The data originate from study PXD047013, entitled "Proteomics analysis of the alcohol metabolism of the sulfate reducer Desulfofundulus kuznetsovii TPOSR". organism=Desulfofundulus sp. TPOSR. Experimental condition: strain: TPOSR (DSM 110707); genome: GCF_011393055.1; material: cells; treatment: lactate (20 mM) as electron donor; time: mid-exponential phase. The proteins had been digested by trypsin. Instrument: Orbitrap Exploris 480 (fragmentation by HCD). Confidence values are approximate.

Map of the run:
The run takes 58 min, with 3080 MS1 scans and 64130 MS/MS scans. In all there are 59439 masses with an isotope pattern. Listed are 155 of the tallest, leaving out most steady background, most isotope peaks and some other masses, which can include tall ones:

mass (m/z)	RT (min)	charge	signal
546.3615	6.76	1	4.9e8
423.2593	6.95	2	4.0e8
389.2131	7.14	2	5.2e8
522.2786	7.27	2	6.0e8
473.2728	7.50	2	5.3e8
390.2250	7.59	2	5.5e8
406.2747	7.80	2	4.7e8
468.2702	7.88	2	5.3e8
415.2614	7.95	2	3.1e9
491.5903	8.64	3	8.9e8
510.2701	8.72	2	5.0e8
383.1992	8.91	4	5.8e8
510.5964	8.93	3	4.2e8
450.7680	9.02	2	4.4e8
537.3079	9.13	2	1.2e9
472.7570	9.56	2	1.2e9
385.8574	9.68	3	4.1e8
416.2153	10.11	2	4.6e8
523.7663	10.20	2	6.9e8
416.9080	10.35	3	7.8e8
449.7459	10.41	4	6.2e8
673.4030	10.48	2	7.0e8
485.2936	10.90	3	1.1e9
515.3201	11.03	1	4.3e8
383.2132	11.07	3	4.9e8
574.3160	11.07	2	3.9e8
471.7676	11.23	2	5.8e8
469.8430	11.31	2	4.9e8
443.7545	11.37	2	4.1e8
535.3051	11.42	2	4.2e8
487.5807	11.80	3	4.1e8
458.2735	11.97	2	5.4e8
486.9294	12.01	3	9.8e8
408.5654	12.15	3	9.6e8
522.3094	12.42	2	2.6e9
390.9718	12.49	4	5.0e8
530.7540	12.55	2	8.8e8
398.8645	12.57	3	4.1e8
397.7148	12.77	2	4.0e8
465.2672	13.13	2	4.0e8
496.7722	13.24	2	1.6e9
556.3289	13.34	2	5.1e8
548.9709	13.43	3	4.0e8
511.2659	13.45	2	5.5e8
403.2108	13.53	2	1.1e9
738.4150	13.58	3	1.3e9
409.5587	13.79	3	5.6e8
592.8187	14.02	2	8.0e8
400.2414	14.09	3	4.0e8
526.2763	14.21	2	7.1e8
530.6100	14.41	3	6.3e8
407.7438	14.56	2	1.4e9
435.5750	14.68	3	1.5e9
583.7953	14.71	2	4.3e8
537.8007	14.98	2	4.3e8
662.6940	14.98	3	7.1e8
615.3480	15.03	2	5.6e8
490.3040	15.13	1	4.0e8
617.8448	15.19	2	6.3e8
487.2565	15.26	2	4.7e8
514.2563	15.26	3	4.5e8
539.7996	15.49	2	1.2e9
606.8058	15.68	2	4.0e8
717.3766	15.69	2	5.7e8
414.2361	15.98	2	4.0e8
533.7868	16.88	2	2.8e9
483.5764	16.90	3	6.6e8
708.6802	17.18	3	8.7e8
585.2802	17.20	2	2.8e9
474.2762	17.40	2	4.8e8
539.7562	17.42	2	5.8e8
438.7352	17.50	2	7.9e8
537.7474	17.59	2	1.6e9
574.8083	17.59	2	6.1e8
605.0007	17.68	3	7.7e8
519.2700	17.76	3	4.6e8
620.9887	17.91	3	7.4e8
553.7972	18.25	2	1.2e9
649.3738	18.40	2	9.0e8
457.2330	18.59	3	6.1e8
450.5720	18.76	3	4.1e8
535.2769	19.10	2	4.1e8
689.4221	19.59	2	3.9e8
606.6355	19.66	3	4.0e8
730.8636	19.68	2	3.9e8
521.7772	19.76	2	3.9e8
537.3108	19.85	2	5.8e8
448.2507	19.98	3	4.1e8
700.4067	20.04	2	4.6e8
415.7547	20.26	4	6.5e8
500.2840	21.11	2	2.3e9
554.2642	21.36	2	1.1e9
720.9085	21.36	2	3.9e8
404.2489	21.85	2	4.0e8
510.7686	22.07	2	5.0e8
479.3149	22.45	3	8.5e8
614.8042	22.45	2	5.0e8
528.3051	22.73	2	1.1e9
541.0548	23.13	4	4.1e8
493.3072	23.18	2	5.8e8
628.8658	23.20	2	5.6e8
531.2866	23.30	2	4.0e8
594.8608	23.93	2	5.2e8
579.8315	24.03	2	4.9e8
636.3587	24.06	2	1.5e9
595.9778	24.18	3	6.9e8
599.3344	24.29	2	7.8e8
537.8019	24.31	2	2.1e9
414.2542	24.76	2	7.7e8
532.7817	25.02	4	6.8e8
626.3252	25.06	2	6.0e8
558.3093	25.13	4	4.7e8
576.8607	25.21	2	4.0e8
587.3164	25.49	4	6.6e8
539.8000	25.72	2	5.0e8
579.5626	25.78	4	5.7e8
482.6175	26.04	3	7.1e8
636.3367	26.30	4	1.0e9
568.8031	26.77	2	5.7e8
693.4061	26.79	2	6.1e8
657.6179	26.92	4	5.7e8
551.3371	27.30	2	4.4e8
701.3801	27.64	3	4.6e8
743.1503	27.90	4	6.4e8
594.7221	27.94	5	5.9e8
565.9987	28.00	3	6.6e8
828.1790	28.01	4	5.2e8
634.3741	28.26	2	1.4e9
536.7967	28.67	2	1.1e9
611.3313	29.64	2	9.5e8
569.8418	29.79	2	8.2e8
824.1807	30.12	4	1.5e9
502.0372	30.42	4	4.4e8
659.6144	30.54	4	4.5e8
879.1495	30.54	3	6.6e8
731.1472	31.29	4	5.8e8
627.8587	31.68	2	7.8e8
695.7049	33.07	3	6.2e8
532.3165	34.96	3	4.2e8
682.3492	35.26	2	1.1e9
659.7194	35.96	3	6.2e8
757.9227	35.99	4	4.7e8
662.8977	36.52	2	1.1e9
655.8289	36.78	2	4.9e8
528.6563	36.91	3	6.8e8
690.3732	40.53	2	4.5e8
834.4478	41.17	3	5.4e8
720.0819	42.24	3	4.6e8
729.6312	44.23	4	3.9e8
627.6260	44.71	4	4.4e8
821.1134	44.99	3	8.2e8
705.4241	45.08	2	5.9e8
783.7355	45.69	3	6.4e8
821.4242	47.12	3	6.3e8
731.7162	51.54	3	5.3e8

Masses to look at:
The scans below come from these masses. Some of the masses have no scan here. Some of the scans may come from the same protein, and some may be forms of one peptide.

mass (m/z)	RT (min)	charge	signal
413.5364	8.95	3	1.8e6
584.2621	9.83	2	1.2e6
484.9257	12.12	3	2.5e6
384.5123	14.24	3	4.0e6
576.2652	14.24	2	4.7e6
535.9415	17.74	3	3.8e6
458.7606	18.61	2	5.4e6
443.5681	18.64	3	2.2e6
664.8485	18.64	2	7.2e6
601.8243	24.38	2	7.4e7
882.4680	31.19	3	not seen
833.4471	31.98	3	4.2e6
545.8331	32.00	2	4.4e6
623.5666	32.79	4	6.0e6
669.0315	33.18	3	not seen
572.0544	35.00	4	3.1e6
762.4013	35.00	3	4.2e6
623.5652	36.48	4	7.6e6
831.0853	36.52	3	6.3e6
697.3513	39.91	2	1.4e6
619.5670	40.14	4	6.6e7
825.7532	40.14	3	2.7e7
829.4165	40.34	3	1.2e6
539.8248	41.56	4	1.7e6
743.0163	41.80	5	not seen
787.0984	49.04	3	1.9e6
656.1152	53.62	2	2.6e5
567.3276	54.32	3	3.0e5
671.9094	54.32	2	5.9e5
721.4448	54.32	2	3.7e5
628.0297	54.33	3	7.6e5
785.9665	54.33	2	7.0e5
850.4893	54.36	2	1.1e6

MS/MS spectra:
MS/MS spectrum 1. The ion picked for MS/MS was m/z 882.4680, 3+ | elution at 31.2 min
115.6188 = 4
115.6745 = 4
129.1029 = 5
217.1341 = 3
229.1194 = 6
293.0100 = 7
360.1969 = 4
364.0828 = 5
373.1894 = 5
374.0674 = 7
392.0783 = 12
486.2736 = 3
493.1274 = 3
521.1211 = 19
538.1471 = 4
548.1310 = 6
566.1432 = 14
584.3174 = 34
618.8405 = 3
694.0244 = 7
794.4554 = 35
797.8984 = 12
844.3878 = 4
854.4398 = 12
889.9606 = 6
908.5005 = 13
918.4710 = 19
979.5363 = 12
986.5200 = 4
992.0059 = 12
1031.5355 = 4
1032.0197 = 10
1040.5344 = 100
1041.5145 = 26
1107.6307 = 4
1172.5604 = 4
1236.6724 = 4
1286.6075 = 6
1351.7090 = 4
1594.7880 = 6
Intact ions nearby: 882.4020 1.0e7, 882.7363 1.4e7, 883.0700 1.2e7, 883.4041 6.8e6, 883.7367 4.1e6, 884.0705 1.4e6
Interpretation: no peptide assigned

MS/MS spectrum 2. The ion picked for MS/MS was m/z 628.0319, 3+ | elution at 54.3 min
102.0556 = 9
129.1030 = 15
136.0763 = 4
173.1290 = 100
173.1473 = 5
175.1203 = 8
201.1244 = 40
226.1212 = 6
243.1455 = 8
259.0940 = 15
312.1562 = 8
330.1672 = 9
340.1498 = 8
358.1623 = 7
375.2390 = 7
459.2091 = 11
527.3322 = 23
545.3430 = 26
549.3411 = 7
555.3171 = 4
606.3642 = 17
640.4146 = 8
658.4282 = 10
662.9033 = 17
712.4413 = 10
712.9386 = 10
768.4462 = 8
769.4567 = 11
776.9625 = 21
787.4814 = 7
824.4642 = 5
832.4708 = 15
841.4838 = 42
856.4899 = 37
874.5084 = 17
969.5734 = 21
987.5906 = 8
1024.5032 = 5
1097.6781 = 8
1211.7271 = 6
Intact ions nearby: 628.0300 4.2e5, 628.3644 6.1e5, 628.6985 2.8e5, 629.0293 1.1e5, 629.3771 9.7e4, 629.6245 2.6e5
Interpretation: no peptide assigned

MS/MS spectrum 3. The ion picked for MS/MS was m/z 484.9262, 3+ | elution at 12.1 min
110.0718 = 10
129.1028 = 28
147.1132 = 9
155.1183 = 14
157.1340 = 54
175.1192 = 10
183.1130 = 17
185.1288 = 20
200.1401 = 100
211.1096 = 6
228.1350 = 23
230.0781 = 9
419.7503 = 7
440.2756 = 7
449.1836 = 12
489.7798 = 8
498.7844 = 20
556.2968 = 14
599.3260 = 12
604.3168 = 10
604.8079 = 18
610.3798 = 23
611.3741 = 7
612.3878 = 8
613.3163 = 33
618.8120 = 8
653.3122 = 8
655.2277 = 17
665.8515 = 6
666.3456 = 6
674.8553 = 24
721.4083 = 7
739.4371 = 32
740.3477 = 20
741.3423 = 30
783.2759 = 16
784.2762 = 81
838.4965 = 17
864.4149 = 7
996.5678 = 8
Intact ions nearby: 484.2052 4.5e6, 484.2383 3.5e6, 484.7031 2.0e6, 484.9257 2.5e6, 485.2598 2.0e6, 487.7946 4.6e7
Interpretation: NLNDGTVEGIRHK
Conf.: 0.99
Protein: Carbamoyl phosphate synthase small chain (carA, A0A1M6BSX3, Desulfofundulus thermosubterraneus)
Peak labels:
147.1132	y1+
440.2756	y3+
610.3798	y5+
838.4965	y7+
419.7503	y7++
996.5678	y9+
498.7844	y9++
556.2968	y10++
613.3163	y11++
228.1350	b2+
129.1028	y1-H2O+
721.4083	y6-H2O+
489.7798	y9-H2O++
604.3168	y11-H2O++
604.8079	y11-NH3++
211.1096	b2-NH3+
200.1401	a2+
230.0781	ND internal
110.0718	imm H

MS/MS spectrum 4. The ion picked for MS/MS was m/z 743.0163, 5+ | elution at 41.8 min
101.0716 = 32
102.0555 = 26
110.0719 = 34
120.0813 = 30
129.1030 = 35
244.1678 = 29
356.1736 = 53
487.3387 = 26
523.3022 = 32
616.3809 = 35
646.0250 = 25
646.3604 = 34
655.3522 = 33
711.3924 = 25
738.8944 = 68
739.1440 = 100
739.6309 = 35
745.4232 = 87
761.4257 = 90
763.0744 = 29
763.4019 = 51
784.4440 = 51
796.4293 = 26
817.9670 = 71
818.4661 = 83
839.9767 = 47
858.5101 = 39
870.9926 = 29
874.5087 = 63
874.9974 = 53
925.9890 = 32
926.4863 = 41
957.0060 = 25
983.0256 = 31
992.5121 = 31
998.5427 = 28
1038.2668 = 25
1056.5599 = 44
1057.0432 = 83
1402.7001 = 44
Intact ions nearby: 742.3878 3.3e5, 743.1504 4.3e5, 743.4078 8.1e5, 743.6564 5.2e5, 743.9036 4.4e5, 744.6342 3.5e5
Interpretation: AFHPFPVGRLDKDAEGLLLLTNDGKLAHQLLSPK
Conf.: 0.60
Other possibilities: another sequence or form (confidence 0.40)
Protein: Pseudouridine synthase (SAMN02745219_00231, A0A1M6AQC4, Desulfofundulus thermosubterraneus), if the peptide is right
Peak labels:
244.1678	y2+
761.4257	y14++
817.9670	y15++
874.5087	y16++
356.1736	b3+
796.4293	b7+
925.9890	b17++
655.3522	b18+++
129.1030	y1-H2O+
992.5121	b9-NH3+
101.0716	imm Q
102.0555	imm E
110.0719	imm H
120.0813	imm F
818.4661	y15++ isotope
926.4863	b17++ isotope

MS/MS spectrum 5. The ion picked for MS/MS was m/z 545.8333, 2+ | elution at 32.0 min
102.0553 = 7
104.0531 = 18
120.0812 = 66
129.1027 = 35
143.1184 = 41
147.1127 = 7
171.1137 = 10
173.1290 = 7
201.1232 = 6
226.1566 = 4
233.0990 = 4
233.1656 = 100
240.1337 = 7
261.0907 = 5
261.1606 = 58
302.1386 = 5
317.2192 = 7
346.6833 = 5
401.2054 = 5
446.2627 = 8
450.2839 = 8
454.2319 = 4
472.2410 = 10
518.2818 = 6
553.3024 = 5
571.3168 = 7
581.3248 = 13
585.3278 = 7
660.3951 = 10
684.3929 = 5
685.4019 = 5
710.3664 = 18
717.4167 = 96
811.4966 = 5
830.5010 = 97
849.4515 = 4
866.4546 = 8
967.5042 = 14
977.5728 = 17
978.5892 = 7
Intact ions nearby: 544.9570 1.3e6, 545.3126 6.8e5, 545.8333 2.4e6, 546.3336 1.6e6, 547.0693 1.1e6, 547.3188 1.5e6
Interpretation: LFIGLTEAVK
Conf.: 0.99
Protein: DNA-directed RNA polymerase subunit alpha (rpoA, A0A1M6GAI9, Desulfofundulus thermosubterraneus)
Peak labels:
147.1127	y1+
317.2192	y3+
446.2627	y4+
660.3951	y6+
717.4167	y7+
830.5010	y8+
977.5728	y9+
261.1606	b2+
129.1027	y1-H2O+
233.1656	a2+
143.1184	IG-CO internal
171.1137	IG internal
401.2054	GLTE internal
102.0553	imm E
120.0812	imm F

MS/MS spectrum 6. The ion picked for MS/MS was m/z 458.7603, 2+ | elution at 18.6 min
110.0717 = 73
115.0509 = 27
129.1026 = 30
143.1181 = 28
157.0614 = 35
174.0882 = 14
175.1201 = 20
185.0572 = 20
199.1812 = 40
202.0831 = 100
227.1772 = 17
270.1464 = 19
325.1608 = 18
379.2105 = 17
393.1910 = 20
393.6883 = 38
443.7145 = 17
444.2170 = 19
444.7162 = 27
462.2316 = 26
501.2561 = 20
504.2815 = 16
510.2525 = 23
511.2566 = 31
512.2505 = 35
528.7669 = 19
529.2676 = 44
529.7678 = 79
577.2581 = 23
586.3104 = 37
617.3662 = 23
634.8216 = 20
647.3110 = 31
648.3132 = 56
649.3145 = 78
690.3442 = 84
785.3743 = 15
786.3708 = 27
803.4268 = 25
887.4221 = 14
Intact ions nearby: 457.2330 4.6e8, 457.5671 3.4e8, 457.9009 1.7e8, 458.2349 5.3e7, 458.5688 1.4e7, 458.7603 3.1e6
Interpretation: ILLDTGER
Conf.: 0.99
Protein: 7,8-dihydropterin-6-yl-methyl-4-(Beta-D-ribofuranosyl)aminobenzene 5'-phosphate synthase (SAMN02745219_02672, A0A1M6JQZ3, Desulfofundulus thermosubterraneus)
Peak labels:
175.1201	y1+
462.2316	y4+
577.2581	y5+
690.3442	y6+
803.4268	y7+
227.1772	b2+
444.2170	y4-H2O+
199.1812	a2+

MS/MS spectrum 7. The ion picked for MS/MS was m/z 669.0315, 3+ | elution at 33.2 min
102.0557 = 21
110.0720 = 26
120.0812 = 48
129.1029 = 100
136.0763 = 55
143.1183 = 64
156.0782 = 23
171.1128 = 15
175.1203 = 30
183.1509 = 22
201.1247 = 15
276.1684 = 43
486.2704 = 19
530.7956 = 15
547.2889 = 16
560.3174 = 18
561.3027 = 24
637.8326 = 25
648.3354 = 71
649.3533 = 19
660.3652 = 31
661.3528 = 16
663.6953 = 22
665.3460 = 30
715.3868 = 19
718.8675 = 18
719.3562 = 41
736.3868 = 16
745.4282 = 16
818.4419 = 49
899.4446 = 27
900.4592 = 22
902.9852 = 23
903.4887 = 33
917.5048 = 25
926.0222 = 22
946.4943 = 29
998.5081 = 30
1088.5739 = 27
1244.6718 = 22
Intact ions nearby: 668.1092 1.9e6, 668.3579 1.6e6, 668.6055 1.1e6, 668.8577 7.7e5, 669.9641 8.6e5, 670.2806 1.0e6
Interpretation: LSDFLAREGVVGISGIDTR
Conf.: 0.99
Protein: Carbamoyl phosphate synthase small chain (carA, A0A1M6BSX3, Desulfofundulus thermosubterraneus)
Peak labels:
175.1203	y1+
276.1684	y2+
561.3027	y5+
648.3354	y6+
818.4419	y8+
917.5048	y9+
902.9852	y17++
946.4943	y18++
201.1247	b2+
1088.5739	b10+
1244.6718	b12+
486.2704	y4-H2O+
102.0557	imm E
120.0812	imm F
903.4887	y17++ isotope

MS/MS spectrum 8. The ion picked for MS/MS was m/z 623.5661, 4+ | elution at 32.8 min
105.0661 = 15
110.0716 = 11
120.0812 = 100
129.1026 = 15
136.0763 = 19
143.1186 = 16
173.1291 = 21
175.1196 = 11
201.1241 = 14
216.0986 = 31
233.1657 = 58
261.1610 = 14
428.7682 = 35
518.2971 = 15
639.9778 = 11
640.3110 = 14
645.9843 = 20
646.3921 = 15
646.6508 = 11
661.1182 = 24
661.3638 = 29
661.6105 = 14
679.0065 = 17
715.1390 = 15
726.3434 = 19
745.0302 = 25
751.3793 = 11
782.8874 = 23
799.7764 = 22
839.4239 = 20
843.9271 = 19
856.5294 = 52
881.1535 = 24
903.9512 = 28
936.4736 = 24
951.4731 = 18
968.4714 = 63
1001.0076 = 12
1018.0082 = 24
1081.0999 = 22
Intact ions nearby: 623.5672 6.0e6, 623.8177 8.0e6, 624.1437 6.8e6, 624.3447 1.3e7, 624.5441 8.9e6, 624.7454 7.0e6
Interpretation: AGINTVEELIQRNEEDM[Oxidation]MKVR
Conf.: 0.50
Other possibilities: AGINTVEELIQRNEEDMM[Oxidation]KVR (confidence 0.40)
The fragments leave the site open.
Protein: DNA-directed RNA polymerase subunit alpha (rpoA, A0A1M6GAI9, Desulfofundulus thermosubterraneus)
Peak labels, taking the likeliest candidate:
175.1196	y1+
726.3434	y11++
782.8874	y12++
839.4239	y13++
903.9512	y14++
968.4714	y15++
645.9843	y15+++
1018.0082	y16++
679.0065	y16+++
936.4736	y15-CH4SO++

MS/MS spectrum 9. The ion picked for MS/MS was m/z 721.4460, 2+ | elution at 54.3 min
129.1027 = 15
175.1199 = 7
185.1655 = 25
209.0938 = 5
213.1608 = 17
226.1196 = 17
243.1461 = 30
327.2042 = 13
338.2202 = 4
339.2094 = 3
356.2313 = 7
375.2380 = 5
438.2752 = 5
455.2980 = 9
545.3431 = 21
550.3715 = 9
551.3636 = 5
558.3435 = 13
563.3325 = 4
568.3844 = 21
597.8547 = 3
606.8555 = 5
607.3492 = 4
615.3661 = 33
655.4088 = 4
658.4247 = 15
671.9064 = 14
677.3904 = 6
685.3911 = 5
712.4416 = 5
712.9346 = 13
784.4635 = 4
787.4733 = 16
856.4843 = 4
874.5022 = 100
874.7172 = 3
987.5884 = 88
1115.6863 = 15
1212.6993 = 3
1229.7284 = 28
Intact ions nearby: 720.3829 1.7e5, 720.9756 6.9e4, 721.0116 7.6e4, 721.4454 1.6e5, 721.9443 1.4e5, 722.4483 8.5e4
Interpretation: VINKLSELGLSLR
Conf.: 0.99
Protein: DNA-directed RNA polymerase subunit alpha (rpoA, A0A1M6GAI9, Desulfofundulus thermosubterraneus)
Peak labels:
175.1199	y1+
375.2380	y3+
545.3431	y5+
658.4247	y6+
787.4733	y7+
874.5022	y8+
987.5884	y9+
1115.6863	y10+
558.3435	y10++
1229.7284	y11+
615.3661	y11++
671.9064	y12++
213.1608	b2+
327.2042	b3+
455.2980	b4+
568.3844	b5+
655.4088	b6+
784.4635	b7+
856.4843	y8-H2O+
1212.6993	y11-NH3+
606.8555	y11-NH3++
438.2752	b4-NH3+
550.3715	b5-H2O+
551.3636	b5-NH3+
185.1655	a2+
712.4416	prec-H2O++
712.9346	prec-NH3++
243.1461	NK internal
356.2313	INK internal

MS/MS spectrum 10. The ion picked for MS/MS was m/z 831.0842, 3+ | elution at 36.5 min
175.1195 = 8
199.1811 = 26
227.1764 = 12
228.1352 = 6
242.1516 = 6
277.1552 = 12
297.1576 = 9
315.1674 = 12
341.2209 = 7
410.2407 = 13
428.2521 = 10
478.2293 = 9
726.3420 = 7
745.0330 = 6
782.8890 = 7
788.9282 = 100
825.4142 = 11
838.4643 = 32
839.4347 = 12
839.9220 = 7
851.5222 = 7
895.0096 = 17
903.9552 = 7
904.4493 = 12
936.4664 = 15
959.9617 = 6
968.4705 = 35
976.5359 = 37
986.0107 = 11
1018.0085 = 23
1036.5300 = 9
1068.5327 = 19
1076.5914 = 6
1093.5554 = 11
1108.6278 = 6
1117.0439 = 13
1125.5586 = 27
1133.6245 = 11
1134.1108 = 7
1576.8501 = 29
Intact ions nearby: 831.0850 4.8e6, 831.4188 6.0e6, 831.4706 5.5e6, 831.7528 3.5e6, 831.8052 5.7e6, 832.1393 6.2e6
Interpretation: AGINTVEELIQRNEEDM[Oxidation]MKVR
Conf.: 0.50
Other possibilities: AGINTVEELIQRNEEDMM[Oxidation]KVR (confidence 0.40)
The fragments leave the site open.
Protein: DNA-directed RNA polymerase subunit alpha (rpoA, A0A1M6GAI9, Desulfofundulus thermosubterraneus)
Peak labels, taking the likeliest candidate:
175.1195	y1+
726.3420	y11++
782.8890	y12++
839.4347	y13++
903.9552	y14++
968.4705	y15++
1018.0085	y16++
1068.5327	y17++
1125.5586	y18++
242.1516	b3+
959.9617	y15-NH3++
986.0107	y16-CH4SO++
1036.5300	y17-CH4SO++
1093.5554	y18-CH4SO++
1117.0439	y18-NH3++
839.9220	b15-H2O++
825.4142	prec-NH3+++
297.1576	NTV-H2O internal
315.1674	NTV internal
904.4493	y14++ isotope
Probable co-eluting peptide: LINSLYIVPEELEQHNLKLAR, 3+, precursor 831.47. Ions: b2+ 227.1764, b3+ 341.2209, b4+ 428.2521, y7+ 851.5222, y9+ 1108.6278, y13+ 1576.8501

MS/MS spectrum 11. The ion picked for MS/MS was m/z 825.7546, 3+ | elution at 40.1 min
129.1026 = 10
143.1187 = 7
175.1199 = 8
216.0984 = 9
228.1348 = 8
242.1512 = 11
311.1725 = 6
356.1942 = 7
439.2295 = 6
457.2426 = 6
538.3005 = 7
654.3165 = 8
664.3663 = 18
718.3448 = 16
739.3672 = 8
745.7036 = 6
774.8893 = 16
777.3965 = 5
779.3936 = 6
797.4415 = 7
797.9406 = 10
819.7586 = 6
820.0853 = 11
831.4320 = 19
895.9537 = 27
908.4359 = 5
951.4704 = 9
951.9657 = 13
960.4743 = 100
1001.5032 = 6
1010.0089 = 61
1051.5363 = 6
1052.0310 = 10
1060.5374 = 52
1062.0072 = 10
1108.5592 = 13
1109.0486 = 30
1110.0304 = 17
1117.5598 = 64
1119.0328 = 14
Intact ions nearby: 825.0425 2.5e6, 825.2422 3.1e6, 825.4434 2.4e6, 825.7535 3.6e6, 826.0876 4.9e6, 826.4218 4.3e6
Interpretation: AGINTVEELIQRNEEDMMKVR
Conf.: 0.99
Protein: DNA-directed RNA polymerase subunit alpha (rpoA, A0A1M6GAI9, Desulfofundulus thermosubterraneus)
Peak labels:
175.1199	y1+
664.3663	y5+
779.3936	y6+
908.4359	y7+
654.3165	y10++
718.3448	y11++
774.8893	y12++
831.4320	y13++
895.9537	y14++
960.4743	y15++
1010.0089	y16++
1060.5374	y17++
1117.5598	y18++
242.1512	b3+
356.1942	b4+
457.2426	b5+
951.4704	y15-H2O++
951.9657	y15-NH3++
1001.5032	y16-NH3++
1051.5363	y17-H2O++
1108.5592	y18-H2O++
1109.0486	y18-NH3++
439.2295	b5-H2O+
538.3005	b6-H2O+
820.0853	prec-NH3+++
216.0984	NT internal
228.1348	IN internal
1052.0310	y17-H2O++ isotope

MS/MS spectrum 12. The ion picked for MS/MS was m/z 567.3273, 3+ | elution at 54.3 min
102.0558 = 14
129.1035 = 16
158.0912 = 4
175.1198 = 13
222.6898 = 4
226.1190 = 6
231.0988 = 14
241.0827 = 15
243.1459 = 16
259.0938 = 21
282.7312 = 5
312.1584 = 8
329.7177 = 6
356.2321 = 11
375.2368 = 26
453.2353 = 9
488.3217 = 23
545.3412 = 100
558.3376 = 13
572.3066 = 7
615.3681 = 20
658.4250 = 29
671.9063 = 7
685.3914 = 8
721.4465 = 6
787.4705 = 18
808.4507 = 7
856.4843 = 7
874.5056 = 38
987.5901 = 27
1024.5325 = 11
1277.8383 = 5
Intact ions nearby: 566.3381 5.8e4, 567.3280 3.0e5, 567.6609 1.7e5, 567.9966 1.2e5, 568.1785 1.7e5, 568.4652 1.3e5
Relative to scan 9, this peptide measures about 258.08 Da heavier. The two peak together, so the shorter may have broken off the longer in the ion source. Shared peaks include scan 9's y3+, y5+, y6+, y7+, y8+, y9+, y11++ and y12++.
Interpretation: EEVINKLSELGLSLR
Conf.: 0.99
Protein: DNA-directed RNA polymerase subunit alpha (rpoA, A0A1M6GAI9, Desulfofundulus thermosubterraneus)
Peak labels:
175.1198	y1+
375.2368	y3+
488.3217	y4+
545.3412	y5+
658.4250	y6+
329.7177	y6++
787.4705	y7+
874.5056	y8+
987.5901	y9+
615.3681	y11++
671.9063	y12++
721.4465	y13++
259.0938	b2+
158.0912	y1-NH3+
856.4843	y8-H2O+
241.0827	b2-H2O+
453.2353	b4-H2O+
1024.5325	b9-H2O+
102.0558	a1+
231.0988	a2+
243.1459	NK internal
356.2321	INK internal

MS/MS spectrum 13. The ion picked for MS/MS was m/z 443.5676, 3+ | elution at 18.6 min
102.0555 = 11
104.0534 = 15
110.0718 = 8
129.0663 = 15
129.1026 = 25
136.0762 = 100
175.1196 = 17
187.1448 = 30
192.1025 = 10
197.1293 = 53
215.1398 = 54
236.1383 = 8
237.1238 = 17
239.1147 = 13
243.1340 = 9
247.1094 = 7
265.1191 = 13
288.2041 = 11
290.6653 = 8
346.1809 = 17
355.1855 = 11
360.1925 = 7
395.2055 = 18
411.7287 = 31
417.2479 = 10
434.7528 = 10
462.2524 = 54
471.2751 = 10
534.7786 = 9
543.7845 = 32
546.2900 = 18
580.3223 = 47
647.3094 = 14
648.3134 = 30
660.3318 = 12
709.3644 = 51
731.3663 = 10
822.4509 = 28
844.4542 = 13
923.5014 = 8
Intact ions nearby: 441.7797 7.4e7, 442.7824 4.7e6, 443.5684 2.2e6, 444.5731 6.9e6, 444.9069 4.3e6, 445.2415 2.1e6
Interpretation: EIYTLEGKGYR
Conf.: 0.99
Protein: Carbamoyl phosphate synthase small chain (carA, A0A1M6BSX3, Desulfofundulus thermosubterraneus)
Peak labels:
175.1196	y1+
395.2055	y3+
580.3223	y5+
290.6653	y5++
709.3644	y6+
355.1855	y6++
822.4509	y7+
411.7287	y7++
923.5014	y8+
462.2524	y8++
543.7845	y9++
243.1340	b2+
346.1809	y6-H2O++
534.7786	y9-H2O++
731.3663	b6-H2O+
102.0555	a1+
215.1398	a2+
237.1238	YT-CO internal
247.1094	YT-H2O internal
265.1191	YT internal
136.0762	imm Y

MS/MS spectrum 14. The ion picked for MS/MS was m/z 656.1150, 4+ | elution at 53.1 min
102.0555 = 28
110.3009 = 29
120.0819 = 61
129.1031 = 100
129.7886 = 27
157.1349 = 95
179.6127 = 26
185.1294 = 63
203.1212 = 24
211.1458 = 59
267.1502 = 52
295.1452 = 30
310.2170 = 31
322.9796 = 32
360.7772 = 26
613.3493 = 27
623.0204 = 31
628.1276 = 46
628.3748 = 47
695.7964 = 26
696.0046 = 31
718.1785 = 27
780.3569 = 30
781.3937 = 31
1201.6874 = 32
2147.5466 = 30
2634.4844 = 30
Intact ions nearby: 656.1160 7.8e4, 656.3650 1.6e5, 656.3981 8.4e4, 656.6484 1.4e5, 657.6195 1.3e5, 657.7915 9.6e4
Interpretation: unassigned

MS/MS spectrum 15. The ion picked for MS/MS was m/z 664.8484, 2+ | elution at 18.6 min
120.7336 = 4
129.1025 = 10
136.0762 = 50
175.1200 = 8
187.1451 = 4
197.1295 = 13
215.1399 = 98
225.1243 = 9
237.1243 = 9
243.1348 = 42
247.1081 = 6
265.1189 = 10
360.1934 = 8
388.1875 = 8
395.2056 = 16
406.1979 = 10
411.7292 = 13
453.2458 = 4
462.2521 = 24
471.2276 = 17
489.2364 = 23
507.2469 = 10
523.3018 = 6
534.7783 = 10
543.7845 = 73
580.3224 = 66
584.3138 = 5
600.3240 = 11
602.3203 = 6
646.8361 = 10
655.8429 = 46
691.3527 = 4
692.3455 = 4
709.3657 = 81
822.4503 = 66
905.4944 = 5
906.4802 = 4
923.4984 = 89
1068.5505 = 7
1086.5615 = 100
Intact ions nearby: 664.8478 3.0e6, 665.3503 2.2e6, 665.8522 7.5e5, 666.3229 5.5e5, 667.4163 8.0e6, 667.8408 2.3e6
Same neutral mass as scan 13, at another charge and at about the same time. Shared peaks include that scan's y3+, y5+, y6+, y7+, y7++, y8+, y8++ and y9++.
Interpretation: EIYTLEGKGYR
Conf.: 0.99
Protein: Carbamoyl phosphate synthase small chain (carA, A0A1M6BSX3, Desulfofundulus thermosubterraneus)
Peak labels:
175.1200	y1+
395.2056	y3+
523.3018	y4+
580.3224	y5+
709.3657	y6+
822.4503	y7+
411.7292	y7++
923.4984	y8+
462.2521	y8++
1086.5615	y9+
543.7845	y9++
600.3240	y10++
243.1348	b2+
406.1979	b3+
507.2469	b4+
691.3527	y6-H2O+
692.3455	y6-NH3+
905.4944	y8-H2O+
906.4802	y8-NH3+
453.2458	y8-H2O++
1068.5505	y9-H2O+
534.7783	y9-H2O++
225.1243	b2-H2O+
388.1875	b3-H2O+
489.2364	b4-H2O+
602.3203	b5-H2O+
215.1399	a2+
655.8429	prec-H2O++
237.1243	YT-CO internal
247.1081	YT-H2O internal
265.1189	YT internal
136.0762	imm Y

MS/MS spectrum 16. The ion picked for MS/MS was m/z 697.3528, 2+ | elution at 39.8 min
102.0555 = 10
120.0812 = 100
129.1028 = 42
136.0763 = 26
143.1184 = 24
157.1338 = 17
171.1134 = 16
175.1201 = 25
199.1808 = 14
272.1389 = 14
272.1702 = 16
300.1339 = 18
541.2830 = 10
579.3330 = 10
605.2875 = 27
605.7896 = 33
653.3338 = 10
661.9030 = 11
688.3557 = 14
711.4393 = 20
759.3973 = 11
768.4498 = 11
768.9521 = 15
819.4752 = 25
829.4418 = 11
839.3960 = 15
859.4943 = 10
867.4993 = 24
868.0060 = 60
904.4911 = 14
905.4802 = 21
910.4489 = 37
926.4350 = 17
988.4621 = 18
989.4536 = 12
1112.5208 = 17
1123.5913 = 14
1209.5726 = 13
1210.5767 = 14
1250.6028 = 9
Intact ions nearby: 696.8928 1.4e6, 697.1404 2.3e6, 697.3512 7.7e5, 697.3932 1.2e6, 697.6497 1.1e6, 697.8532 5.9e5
Interpretation: not identified

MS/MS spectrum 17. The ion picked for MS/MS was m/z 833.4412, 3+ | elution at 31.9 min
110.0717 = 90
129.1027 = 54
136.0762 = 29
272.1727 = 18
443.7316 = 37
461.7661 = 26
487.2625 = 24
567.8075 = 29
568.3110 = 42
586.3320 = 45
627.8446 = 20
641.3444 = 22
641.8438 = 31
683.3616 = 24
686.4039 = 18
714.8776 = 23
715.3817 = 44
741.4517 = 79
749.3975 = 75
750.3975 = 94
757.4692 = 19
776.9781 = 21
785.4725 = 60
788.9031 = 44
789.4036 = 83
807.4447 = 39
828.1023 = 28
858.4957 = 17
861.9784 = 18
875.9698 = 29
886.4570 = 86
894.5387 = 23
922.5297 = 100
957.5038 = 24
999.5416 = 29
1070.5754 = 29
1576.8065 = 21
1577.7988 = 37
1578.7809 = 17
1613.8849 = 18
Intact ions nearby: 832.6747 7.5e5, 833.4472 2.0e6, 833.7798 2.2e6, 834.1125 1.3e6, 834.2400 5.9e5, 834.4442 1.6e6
Interpretation: GRLPVYVHPDFFALHYVSQPR
Conf.: 0.99
Protein: 7,8-dihydropterin-6-yl-methyl-4-(Beta-D-ribofuranosyl)aminobenzene 5'-phosphate synthase (SAMN02745219_02672, A0A1M6JQZ3, Desulfofundulus thermosubterraneus)
Peak labels:
272.1727	y2+
487.2625	y4+
586.3320	y5+
749.3975	y6+
886.4570	y7+
443.7316	y7++
999.5416	y8+
1070.5754	y9+
1576.8065	y13+
788.9031	y13++
686.4039	b6+
785.4725	b7+
922.5297	b8+
461.7661	b8++
567.8075	b10++
641.3444	b11++
714.8776	b12++
750.3975	b13++
894.5387	a8+
110.0717	imm H
136.0762	imm Y
641.8438	b11++ isotope
789.4036	y13++ isotope
1577.7988	y13+ isotope

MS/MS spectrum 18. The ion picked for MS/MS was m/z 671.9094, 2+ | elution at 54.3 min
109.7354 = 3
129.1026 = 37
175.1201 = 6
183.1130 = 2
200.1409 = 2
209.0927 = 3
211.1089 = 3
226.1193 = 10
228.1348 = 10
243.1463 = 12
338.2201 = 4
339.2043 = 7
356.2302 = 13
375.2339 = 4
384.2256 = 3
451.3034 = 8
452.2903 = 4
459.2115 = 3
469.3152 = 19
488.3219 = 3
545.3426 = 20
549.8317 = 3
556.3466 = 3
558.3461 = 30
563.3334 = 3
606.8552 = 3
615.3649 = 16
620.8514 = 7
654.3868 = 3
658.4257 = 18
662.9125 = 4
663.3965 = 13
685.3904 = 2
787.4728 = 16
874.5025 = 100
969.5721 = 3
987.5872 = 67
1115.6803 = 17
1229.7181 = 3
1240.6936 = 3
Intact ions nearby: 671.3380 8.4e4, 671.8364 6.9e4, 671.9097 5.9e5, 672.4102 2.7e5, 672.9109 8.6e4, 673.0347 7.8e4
Against scan 9, this peptide measures about 99.07 Da lighter. The two peak together, so the shorter may have broken off the longer in the ion source. Shared peaks include scan 9's y6+, y7+, y8+, y9+, y10+, y10++, y11+ and y11++. Moved by the same mass: scan 9's b3+ to 228.1348 (b2+ here), b4+ to 356.2302 (b3+ here), b5+ to 469.3152 (b4+ here), b6+ to 556.3466 (b5+ here), b7+ to 685.3904 (b6+ here).
Interpretation: INKLSELGLSLR
Conf.: 0.99
Protein: DNA-directed RNA polymerase subunit alpha (rpoA, A0A1M6GAI9, Desulfofundulus thermosubterraneus)
Peak labels:
175.1201	y1+
375.2339	y3+
488.3219	y4+
545.3426	y5+
658.4257	y6+
787.4728	y7+
874.5025	y8+
987.5872	y9+
1115.6803	y10+
558.3461	y10++
1229.7181	y11+
615.3649	y11++
228.1348	b2+
356.2302	b3+
469.3152	b4+
556.3466	b5+
685.3904	b6+
969.5721	y9-H2O+
549.8317	y10-NH3++
606.8552	y11-NH3++
211.1089	b2-NH3+
338.2201	b3-H2O+
339.2043	b3-NH3+
451.3034	b4-H2O+
452.2903	b4-NH3+
200.1409	a2+
663.3965	prec-NH3++
243.1463	NK internal

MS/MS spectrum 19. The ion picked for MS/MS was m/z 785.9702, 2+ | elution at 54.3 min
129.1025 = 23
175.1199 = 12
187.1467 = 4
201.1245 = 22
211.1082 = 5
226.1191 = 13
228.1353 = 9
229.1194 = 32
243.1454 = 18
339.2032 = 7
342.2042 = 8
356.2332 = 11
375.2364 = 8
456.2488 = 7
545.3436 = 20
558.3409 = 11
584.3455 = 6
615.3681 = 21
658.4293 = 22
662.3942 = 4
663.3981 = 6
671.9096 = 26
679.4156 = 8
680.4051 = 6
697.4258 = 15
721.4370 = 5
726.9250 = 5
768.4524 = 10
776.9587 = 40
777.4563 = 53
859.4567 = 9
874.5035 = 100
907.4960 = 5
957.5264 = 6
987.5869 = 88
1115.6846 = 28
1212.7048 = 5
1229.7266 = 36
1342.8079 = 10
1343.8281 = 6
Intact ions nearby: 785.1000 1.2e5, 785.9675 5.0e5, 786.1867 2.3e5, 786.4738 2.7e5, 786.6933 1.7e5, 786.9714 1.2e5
Against scan 12, this peptide measures about 129.03 Da lighter. The two peak together, so the shorter may have broken off the longer in the ion source. The peaks in common include scan 12's y3+, y5+, y6+, y8+, y9+, y11++, y12++ and y13++.
Interpretation: EVINKLSELGLSLR
Conf.: 0.90
Protein: DNA-directed RNA polymerase subunit alpha (rpoA, A0A1M6GAI9, Desulfofundulus thermosubterraneus)
Peak labels:
175.1199	y1+
375.2364	y3+
545.3436	y5+
658.4293	y6+
874.5035	y8+
987.5869	y9+
1115.6846	y10+
558.3409	y10++
1229.7266	y11+
615.3681	y11++
1342.8079	y12+
671.9096	y12++
721.4370	y13++
229.1194	b2+
342.2042	b3+
456.2488	b4+
584.3455	b5+
697.4258	b6+
1212.7048	y11-NH3+
663.3981	y12-NH3++
211.1082	b2-H2O+
679.4156	b6-H2O+
680.4051	b6-NH3+
201.1245	a2+
776.9587	prec-H2O++
777.4563	prec-NH3++
228.1353	IN internal
243.1454	NK internal
356.2332	INK internal

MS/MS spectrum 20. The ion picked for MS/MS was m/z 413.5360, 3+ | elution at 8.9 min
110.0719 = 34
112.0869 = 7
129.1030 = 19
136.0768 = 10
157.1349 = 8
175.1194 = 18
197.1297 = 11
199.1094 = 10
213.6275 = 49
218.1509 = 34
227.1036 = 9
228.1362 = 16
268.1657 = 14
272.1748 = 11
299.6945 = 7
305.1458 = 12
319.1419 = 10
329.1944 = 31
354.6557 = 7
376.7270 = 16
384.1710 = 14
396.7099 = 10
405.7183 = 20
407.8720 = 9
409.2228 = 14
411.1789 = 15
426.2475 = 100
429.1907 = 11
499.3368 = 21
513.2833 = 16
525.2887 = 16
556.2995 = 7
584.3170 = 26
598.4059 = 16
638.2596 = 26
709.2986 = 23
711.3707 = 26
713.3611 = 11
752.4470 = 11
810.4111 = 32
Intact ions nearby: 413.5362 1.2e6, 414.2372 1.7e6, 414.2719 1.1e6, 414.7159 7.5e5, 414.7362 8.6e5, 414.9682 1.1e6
Interpretation: QYHPEASPGPR
Conf.: 0.99
Protein: Carbamoyl phosphate synthase small chain (carA, A0A1M6BSX3, Desulfofundulus thermosubterraneus)
Peak labels:
175.1194	y1+
272.1748	y2+
329.1944	y3+
426.2475	y4+
213.6275	y4++
513.2833	y5+
584.3170	y6+
713.3611	y7+
810.4111	y8+
429.1907	b3+
409.2228	y4-NH3+
411.1789	b3-H2O+
638.2596	b5-NH3+
319.1419	b5-H2O++
709.2986	b6-NH3+
199.1094	PE-CO internal
227.1036	PE internal
110.0719	imm H
112.0869	imm R-NH3
136.0768	imm Y

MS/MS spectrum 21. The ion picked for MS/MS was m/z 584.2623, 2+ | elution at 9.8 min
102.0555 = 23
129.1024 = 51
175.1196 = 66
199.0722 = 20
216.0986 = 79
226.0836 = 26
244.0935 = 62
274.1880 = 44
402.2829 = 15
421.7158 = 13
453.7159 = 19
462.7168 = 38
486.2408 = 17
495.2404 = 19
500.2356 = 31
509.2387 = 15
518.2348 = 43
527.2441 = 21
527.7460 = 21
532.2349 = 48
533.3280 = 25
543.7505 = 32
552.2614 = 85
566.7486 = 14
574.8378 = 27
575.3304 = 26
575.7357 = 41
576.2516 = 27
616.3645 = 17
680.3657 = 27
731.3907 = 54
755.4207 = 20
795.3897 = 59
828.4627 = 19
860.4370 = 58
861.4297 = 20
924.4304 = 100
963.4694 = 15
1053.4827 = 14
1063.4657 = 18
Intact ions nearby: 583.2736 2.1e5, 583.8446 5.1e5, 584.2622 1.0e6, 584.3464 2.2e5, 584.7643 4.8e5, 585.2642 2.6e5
Interpretation: NEEDM[Oxidation]MKVR
Conf.: 0.95
Protein: DNA-directed RNA polymerase subunit alpha (rpoA, A0A1M6GAI9, Desulfofundulus thermosubterraneus)
Peak labels:
175.1196	y1+
274.1880	y2+
402.2829	y3+
533.3280	y4+
680.3657	y5+
795.3897	y6+
924.4304	y7+
462.7168	y7++
1053.4827	y8+
527.2441	y8++
244.0935	b2+
616.3645	y5-CH4SO+
731.3907	y6-CH4SO+
860.4370	y7-CH4SO+
453.7159	y7-H2O++
495.2404	y8-CH4SO++
518.2348	y8-H2O++
226.0836	b2-H2O+
216.0986	a2+
552.2614	prec-CH4SO++
102.0555	imm E
527.7460	y8++ isotope

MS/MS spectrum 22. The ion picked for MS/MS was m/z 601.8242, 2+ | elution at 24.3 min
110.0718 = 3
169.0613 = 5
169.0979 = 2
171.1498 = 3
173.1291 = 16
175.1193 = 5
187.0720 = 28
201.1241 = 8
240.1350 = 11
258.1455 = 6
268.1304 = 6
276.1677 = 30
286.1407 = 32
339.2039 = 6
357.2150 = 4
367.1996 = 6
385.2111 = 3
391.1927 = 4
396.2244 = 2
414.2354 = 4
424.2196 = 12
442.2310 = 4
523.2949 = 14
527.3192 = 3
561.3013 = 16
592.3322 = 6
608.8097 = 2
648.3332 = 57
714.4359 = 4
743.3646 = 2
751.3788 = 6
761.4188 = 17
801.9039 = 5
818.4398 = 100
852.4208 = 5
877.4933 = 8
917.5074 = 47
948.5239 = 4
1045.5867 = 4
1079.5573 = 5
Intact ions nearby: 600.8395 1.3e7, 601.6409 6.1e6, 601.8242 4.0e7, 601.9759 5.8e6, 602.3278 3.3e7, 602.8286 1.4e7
Against scan 7, this peptide measures about 802.44 Da lighter. Shared peaks include that scan's y1+, y2+, y5+, y6+, y8+ and y9+. Moved by the same mass: that scan's b10+ to 286.1407 (b3+ here), b12+ to 442.2310 (b5+ here).
Interpretation: EGVVGISGIDTR
Conf.: 0.99
Protein: Carbamoyl phosphate synthase small chain (carA, A0A1M6BSX3, Desulfofundulus thermosubterraneus)
Peak labels:
175.1193	y1+
276.1677	y2+
391.1927	y3+
561.3013	y5+
648.3332	y6+
761.4188	y7+
818.4398	y8+
917.5074	y9+
187.0720	b2+
286.1407	b3+
385.2111	b4+
442.2310	b5+
169.0613	b2-H2O+
268.1304	b3-H2O+
367.1996	b4-H2O+
424.2196	b5-H2O+
258.1455	a3+
357.2150	a4+
414.2354	a5+
173.1291	IS-CO internal
201.1241	IS internal

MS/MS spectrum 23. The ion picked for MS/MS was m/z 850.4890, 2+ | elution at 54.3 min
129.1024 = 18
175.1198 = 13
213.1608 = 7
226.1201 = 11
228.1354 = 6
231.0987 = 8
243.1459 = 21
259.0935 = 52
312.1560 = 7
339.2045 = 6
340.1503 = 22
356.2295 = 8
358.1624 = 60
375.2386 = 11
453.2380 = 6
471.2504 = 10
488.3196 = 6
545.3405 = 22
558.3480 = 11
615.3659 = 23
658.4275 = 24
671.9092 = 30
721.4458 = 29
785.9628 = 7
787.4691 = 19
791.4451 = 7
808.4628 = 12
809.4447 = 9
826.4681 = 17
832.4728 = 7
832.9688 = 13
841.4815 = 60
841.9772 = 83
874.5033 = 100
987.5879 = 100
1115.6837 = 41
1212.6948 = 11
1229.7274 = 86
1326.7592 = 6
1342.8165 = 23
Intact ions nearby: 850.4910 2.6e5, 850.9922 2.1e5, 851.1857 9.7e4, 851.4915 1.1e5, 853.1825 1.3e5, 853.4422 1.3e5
The same neutral mass as scan 12, in a different charge state and at about the same time. The peaks in common include that scan's y5+, y6+, y7+, y8+, y9+, y11++, y12++ and y13++.
Interpretation: EEVINKLSELGLSLR
Conf.: 0.99
Protein: DNA-directed RNA polymerase subunit alpha (rpoA, A0A1M6GAI9, Desulfofundulus thermosubterraneus)
Peak labels:
175.1198	y1+
375.2386	y3+
488.3196	y4+
545.3405	y5+
658.4275	y6+
787.4691	y7+
874.5033	y8+
987.5879	y9+
1115.6837	y10+
558.3480	y10++
1229.7274	y11+
615.3659	y11++
1342.8165	y12+
671.9092	y12++
721.4458	y13++
785.9628	y14++
259.0935	b2+
358.1624	b3+
471.2504	b4+
826.4681	b7+
1212.6948	y11-NH3+
340.1503	b3-H2O+
453.2380	b4-H2O+
808.4628	b7-H2O+
809.4447	b7-NH3+
231.0987	a2+
841.4815	prec-H2O++
841.9772	prec-NH3++
213.1608	VI internal
228.1354	IN internal
243.1459	NK internal
356.2295	INK internal

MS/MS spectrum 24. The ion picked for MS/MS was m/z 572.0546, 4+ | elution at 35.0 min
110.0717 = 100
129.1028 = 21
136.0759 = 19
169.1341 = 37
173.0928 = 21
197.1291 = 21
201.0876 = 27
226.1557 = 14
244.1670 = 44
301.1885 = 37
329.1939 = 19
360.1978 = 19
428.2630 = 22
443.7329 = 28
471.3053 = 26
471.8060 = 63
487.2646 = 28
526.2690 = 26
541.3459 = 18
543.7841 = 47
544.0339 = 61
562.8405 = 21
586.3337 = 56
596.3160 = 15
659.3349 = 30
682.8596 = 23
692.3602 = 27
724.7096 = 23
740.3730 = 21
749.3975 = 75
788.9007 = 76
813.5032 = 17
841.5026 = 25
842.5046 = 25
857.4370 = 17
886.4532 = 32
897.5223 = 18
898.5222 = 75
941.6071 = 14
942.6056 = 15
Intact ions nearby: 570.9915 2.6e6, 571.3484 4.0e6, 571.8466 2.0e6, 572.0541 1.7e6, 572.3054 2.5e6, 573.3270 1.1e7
Relative to scan 17, the neutral mass is about 213.11 Da lighter. Recurring here: scan 17's y4+, y5+, y6+, y7+, y7++ and y13++.
Interpretation: LPVYVHPDFFALHYVSQPR
Conf.: 0.99
Protein: 7,8-dihydropterin-6-yl-methyl-4-(Beta-D-ribofuranosyl)aminobenzene 5'-phosphate synthase (SAMN02745219_02672, A0A1M6JQZ3, Desulfofundulus thermosubterraneus)
Peak labels:
487.2646	y4+
586.3337	y5+
749.3975	y6+
886.4532	y7+
443.7329	y7++
682.8596	y11++
740.3730	y12++
788.9007	y13++
526.2690	y13+++
857.4370	y14++
659.3349	y16+++
692.3602	y17+++
724.7096	y18+++
543.7841	y18++++
169.1341	PV-CO internal
197.1291	PV internal
110.0717	imm H
136.0759	imm Y
544.0339	y18++++ isotope

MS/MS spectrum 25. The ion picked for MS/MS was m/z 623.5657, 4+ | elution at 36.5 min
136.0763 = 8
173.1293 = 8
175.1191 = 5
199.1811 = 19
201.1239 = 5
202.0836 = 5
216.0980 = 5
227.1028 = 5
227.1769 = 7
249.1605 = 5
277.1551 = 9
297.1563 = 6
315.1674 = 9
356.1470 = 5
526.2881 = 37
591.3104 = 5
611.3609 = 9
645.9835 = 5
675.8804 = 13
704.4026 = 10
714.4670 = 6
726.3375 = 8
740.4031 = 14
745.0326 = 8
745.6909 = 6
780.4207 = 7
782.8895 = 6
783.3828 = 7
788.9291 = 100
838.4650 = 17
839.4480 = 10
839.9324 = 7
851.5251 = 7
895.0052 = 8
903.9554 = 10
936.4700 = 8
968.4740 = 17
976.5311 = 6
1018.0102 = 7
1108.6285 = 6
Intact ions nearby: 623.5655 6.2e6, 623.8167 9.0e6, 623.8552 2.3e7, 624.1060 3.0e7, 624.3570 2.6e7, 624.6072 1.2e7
Relative to scan 11, the neutral mass is about 15.99 Da heavier. Shared peaks include that scan's y1+. Shifted by that mass, divided by the ion's charge: that scan's y11++ to 726.3375, y12++ to 782.8895, y14++ to 903.9554, y15++ to 968.4740, y16++ to 1018.0102.
Interpretation: AGINTVEELIQRNEEDM[Oxidation]MKVR
Conf.: 0.50
Other possibilities: AGINTVEELIQRNEEDMM[Oxidation]KVR (confidence 0.40)
The fragments leave the site open.
Protein: DNA-directed RNA polymerase subunit alpha (rpoA, A0A1M6GAI9, Desulfofundulus thermosubterraneus)
Peak labels, taking the likeliest candidate:
175.1191	y1+
726.3375	y11++
782.8895	y12++
903.9554	y14++
968.4740	y15++
645.9835	y15+++
1018.0102	y16++
936.4700	y15-CH4SO++
839.9324	b15-H2O++
Probable co-eluting peptide: LINSLYIVPEELEQHNLKLAR, 4+, precursor 623.86. Ions: b2+ 227.1769, b6+ 704.4026, y6+ 714.4670, y7+ 851.5251, y9+ 1108.6285

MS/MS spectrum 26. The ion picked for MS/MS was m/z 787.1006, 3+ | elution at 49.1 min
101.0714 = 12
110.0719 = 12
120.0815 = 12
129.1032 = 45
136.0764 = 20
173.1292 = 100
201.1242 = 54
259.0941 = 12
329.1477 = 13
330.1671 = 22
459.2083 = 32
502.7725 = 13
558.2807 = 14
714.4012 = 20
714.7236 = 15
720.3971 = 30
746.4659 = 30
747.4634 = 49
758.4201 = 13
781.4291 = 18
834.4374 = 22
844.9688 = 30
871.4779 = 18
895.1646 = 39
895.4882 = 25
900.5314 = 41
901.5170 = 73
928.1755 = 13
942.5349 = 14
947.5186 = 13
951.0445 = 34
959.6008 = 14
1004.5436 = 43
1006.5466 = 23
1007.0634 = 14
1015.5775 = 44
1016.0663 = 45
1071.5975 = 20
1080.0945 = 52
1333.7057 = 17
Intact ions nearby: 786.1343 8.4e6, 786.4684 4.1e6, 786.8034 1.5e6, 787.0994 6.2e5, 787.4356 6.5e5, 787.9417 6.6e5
Interpretation: SLEEVINKLSELGLSLRKSDE
Conf.: 0.90
Protein: DNA-directed RNA polymerase subunit alpha (rpoA, A0A1M6GAI9, Desulfofundulus thermosubterraneus)
Peak labels:
834.4374	y7+
947.5186	y8+
1004.5436	y9+
502.7725	y9++
1333.7057	y12+
844.9688	y15++
901.5170	y16++
951.0445	y17++
1015.5775	y18++
1080.0945	y19++
720.3971	y19+++
201.1242	b2+
330.1671	b3+
459.2083	b4+
558.2807	b5+
942.5349	y17-NH3++
1006.5466	y18-H2O++
1007.0634	y18-NH3++
895.4882	b8-H2O+
173.1292	a2+
781.4291	prec-NH3+++
259.0941	EE internal

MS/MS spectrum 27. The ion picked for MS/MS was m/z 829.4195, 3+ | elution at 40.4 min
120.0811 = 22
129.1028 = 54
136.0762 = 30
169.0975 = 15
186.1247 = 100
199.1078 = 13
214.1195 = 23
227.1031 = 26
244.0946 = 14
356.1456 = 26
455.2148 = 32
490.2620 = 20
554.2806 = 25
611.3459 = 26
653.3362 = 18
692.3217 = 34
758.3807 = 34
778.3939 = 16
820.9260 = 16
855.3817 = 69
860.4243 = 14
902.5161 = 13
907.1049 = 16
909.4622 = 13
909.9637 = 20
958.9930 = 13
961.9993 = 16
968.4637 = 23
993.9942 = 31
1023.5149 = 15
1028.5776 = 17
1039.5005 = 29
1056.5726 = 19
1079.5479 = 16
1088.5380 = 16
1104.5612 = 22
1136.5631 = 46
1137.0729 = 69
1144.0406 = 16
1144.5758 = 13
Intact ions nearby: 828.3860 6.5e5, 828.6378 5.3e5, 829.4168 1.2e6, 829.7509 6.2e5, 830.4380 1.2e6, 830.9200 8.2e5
Interpretation: unassigned

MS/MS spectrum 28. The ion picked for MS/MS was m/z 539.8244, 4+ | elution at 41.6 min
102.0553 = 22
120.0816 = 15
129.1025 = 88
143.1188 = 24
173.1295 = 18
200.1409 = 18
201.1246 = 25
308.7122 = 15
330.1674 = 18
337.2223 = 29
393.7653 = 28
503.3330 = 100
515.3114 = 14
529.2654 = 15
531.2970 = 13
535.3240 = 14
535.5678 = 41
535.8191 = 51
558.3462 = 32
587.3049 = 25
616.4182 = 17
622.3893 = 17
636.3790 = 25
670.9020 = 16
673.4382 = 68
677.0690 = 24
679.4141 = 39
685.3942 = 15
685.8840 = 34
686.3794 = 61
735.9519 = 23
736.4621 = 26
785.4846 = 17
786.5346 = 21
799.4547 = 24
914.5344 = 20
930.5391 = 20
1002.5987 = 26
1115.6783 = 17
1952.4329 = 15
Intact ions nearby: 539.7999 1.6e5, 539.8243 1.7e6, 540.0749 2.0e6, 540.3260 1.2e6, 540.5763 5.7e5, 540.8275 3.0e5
Interpretation: KSLEEVINKLSELGLSLRK
Conf.: 0.99
Protein: DNA-directed RNA polymerase subunit alpha (rpoA, A0A1M6GAI9, Desulfofundulus thermosubterraneus)
Peak labels:
503.3330	y4+
616.4182	y5+
308.7122	y5++
673.4382	y6+
337.2223	y6++
393.7653	y7++
1002.5987	y9+
1115.6783	y10+
558.3462	y10++
622.3893	y11++
679.4141	y12++
735.9519	y13++
785.4846	y14++
914.5344	y16++
587.3049	b5+
686.3794	b6+
799.4547	b7+
685.8840	b12++
129.1025	y1-H2O+
200.1409	y3-NH3++
670.9020	y12-NH3++
535.3240	prec-H2O++++
535.5678	prec-NH3++++
173.1295	SL-CO internal
201.1246	SL internal
330.1674	SLE internal
102.0553	imm E
535.8191	prec-NH3++++ isotope

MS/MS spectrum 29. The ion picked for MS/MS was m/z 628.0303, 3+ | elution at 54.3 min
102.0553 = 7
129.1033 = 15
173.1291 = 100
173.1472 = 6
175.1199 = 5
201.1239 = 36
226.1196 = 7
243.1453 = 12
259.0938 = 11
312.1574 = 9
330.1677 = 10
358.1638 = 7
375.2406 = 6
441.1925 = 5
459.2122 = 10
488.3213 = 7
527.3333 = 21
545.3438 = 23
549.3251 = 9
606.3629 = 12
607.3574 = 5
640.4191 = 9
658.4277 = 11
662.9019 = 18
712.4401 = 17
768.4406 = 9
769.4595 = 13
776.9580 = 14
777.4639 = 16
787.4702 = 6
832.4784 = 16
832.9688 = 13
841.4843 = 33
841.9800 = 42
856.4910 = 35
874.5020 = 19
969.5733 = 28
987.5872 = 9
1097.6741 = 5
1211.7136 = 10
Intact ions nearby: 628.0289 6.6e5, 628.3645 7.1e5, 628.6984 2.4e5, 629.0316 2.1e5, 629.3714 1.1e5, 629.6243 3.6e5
Interpretation: unknown

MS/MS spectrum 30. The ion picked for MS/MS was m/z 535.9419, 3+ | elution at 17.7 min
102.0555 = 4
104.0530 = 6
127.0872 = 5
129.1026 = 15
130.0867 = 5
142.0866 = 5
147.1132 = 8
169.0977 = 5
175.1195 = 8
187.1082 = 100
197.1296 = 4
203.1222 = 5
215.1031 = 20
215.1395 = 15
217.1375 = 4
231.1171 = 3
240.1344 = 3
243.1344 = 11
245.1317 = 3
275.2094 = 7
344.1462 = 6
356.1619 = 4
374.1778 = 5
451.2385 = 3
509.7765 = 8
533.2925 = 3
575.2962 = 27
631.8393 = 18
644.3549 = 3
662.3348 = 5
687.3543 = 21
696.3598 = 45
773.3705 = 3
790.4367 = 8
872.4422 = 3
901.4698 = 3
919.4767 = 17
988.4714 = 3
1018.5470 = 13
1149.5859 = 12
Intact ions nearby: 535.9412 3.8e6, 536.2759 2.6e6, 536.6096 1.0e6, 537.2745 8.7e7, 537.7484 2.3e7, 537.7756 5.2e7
Interpretation: DVEIMVEKEEEKK
Conf.: 0.99
Protein: DNA-directed RNA polymerase subunit alpha (rpoA, A0A1M6GAI9, Desulfofundulus thermosubterraneus)
Peak labels:
147.1132	y1+
275.2094	y2+
533.2925	y4+
662.3348	y5+
790.4367	y6+
919.4767	y7+
1018.5470	y8+
509.7765	y8++
1149.5859	y9+
575.2962	y9++
631.8393	y10++
696.3598	y11++
215.1031	b2+
344.1462	b3+
129.1026	y1-H2O+
130.0867	y1-NH3+
901.4698	y7-H2O+
451.2385	y7-H2O++
687.3543	y11-H2O++
187.1082	a2+
203.1222	MV-CO internal
215.1395	EI-CO internal
217.1375	IM-CO internal
231.1171	MV internal
243.1344	EI internal
245.1317	IM internal
356.1619	EIM-H2O internal
374.1778	EIM internal
102.0555	imm E
104.0530	imm M

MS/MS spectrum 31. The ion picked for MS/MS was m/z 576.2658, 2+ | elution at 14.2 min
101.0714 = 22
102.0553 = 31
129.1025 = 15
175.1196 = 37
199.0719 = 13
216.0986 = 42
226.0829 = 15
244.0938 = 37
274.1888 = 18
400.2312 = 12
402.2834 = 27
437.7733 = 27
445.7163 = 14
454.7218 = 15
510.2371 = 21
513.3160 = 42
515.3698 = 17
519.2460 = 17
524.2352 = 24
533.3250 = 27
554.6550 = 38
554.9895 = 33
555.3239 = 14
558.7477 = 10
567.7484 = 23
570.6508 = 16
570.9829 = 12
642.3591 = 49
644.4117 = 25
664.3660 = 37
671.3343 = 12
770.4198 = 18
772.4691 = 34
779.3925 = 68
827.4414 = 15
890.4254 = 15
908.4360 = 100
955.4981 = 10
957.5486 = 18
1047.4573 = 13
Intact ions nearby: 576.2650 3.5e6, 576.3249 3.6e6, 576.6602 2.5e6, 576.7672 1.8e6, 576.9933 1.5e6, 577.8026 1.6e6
Against scan 21, this peptide measures about 15.99 Da lighter. Shared peaks include that scan's b2+, y1+, y2+, y3+ and y4+. Moved by the same mass, divided by the ion's charge: scan 21's y5+ to 664.3660, y6+ to 779.3925, y7+ to 908.4360, y7++ to 454.7218, y8++ to 519.2460.
Interpretation: NEEDMMKVR
Conf.: 0.99
Protein: DNA-directed RNA polymerase subunit alpha (rpoA, A0A1M6GAI9, Desulfofundulus thermosubterraneus)
Peak labels:
175.1196	y1+
274.1888	y2+
402.2834	y3+
533.3250	y4+
664.3660	y5+
779.3925	y6+
908.4360	y7+
454.7218	y7++
519.2460	y8++
244.0938	b2+
890.4254	y7-H2O+
445.7163	y7-H2O++
510.2371	y8-H2O++
226.0829	b2-H2O+
216.0986	a2+
567.7484	prec-NH3++
102.0553	imm E
Probable co-eluting peptide: RVSGLEQGQQELVKR, 3+, precursor 576.33. Ions: b4+ 400.2312, b5+ 513.3160, y4+ 515.3698, b6+ 642.3591, y5+ 644.4117, b7+ 770.4198, y6+ 772.4691, b8+ 827.4414, b9+ 955.4981, y8+ 957.5486

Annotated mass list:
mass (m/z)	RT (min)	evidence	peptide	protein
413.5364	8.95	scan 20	QYHPEASPGPR	carA
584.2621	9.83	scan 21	NEEDM[Oxidation]MKVR	rpoA
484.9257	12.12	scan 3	NLNDGTVEGIRHK	carA
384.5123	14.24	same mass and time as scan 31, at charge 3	NEEDMMKVR	rpoA
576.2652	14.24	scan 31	NEEDMMKVR	rpoA
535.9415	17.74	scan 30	DVEIMVEKEEEKK	rpoA
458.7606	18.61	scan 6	ILLDTGER	7,8-dihydropterin-6-yl-methyl-4-(Beta-D-ribofuranosyl)aminobenzene 5'-phosphate synthase (A0A1M6JQZ3)
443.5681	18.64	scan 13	EIYTLEGKGYR	carA
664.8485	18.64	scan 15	EIYTLEGKGYR	carA
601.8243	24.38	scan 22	EGVVGISGIDTR	carA
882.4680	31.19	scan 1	no label	-
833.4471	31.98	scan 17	GRLPVYVHPDFFALHYVSQPR	7,8-dihydropterin-6-yl-methyl-4-(Beta-D-ribofuranosyl)aminobenzene 5'-phosphate synthase (A0A1M6JQZ3)
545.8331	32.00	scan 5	LFIGLTEAVK	rpoA
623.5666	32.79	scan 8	AGINTVEELIQRNEEDM[Oxidation]MKVR (site uncertain)	rpoA
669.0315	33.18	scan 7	LSDFLAREGVVGISGIDTR	carA
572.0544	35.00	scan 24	LPVYVHPDFFALHYVSQPR	7,8-dihydropterin-6-yl-methyl-4-(Beta-D-ribofuranosyl)aminobenzene 5'-phosphate synthase (A0A1M6JQZ3)
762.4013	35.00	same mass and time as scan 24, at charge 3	LPVYVHPDFFALHYVSQPR	7,8-dihydropterin-6-yl-methyl-4-(Beta-D-ribofuranosyl)aminobenzene 5'-phosphate synthase (A0A1M6JQZ3)
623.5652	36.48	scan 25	AGINTVEELIQRNEEDM[Oxidation]MKVR (site uncertain)	rpoA
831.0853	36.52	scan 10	AGINTVEELIQRNEEDM[Oxidation]MKVR (site uncertain)	rpoA
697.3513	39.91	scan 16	no label	-
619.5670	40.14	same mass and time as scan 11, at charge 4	AGINTVEELIQRNEEDMMKVR	rpoA
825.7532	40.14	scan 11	AGINTVEELIQRNEEDMMKVR	rpoA
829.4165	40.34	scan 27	no label	-
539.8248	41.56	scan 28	KSLEEVINKLSELGLSLRK	rpoA
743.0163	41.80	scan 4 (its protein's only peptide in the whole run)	AFHPFPVGRLDKDAEGLLLLTNDGKLAHQLLSPK (uncertain)	Pseudouridine synthase (A0A1M6AQC4), if the peptide is right (rests on one peptide)
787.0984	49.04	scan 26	SLEEVINKLSELGLSLRKSDE	rpoA
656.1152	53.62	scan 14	no label	-
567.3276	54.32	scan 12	EEVINKLSELGLSLR	rpoA
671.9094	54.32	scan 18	INKLSELGLSLR	rpoA
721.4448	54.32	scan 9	VINKLSELGLSLR	rpoA
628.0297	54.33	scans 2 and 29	no label	-
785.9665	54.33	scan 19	EVINKLSELGLSLR	rpoA
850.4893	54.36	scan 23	EEVINKLSELGLSLR	rpoA

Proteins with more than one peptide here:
- Scans 3, 7, 13, 15, 20 and 22: 5 peptides of Carbamoyl phosphate synthase small chain (carA, A0A1M6BSX3, Desulfofundulus thermosubterraneus). These scans cover residues 97-115, 164-174, 312-324 and 332-342 of its 358 residues.
- Scans 5, 8, 9, 10, 11, 12, 18, 19, 21, 23, 25, 26, 28, 30 and 31: 10 peptides of DNA-directed RNA polymerase subunit alpha (rpoA, A0A1M6GAI9, Desulfofundulus thermosubterraneus). These scans cover residues 223-245, 269-289 and 294-315 of its 315 residues.
- Scans 6, 17 and 24: 3 peptides of 7,8-dihydropterin-6-yl-methyl-4-(Beta-D-ribofuranosyl)aminobenzene 5'-phosphate synthase (SAMN02745219_02672, A0A1M6JQZ3, Desulfofundulus thermosubterraneus). These scans cover residues 35-42 and 83-103 of its 282 residues.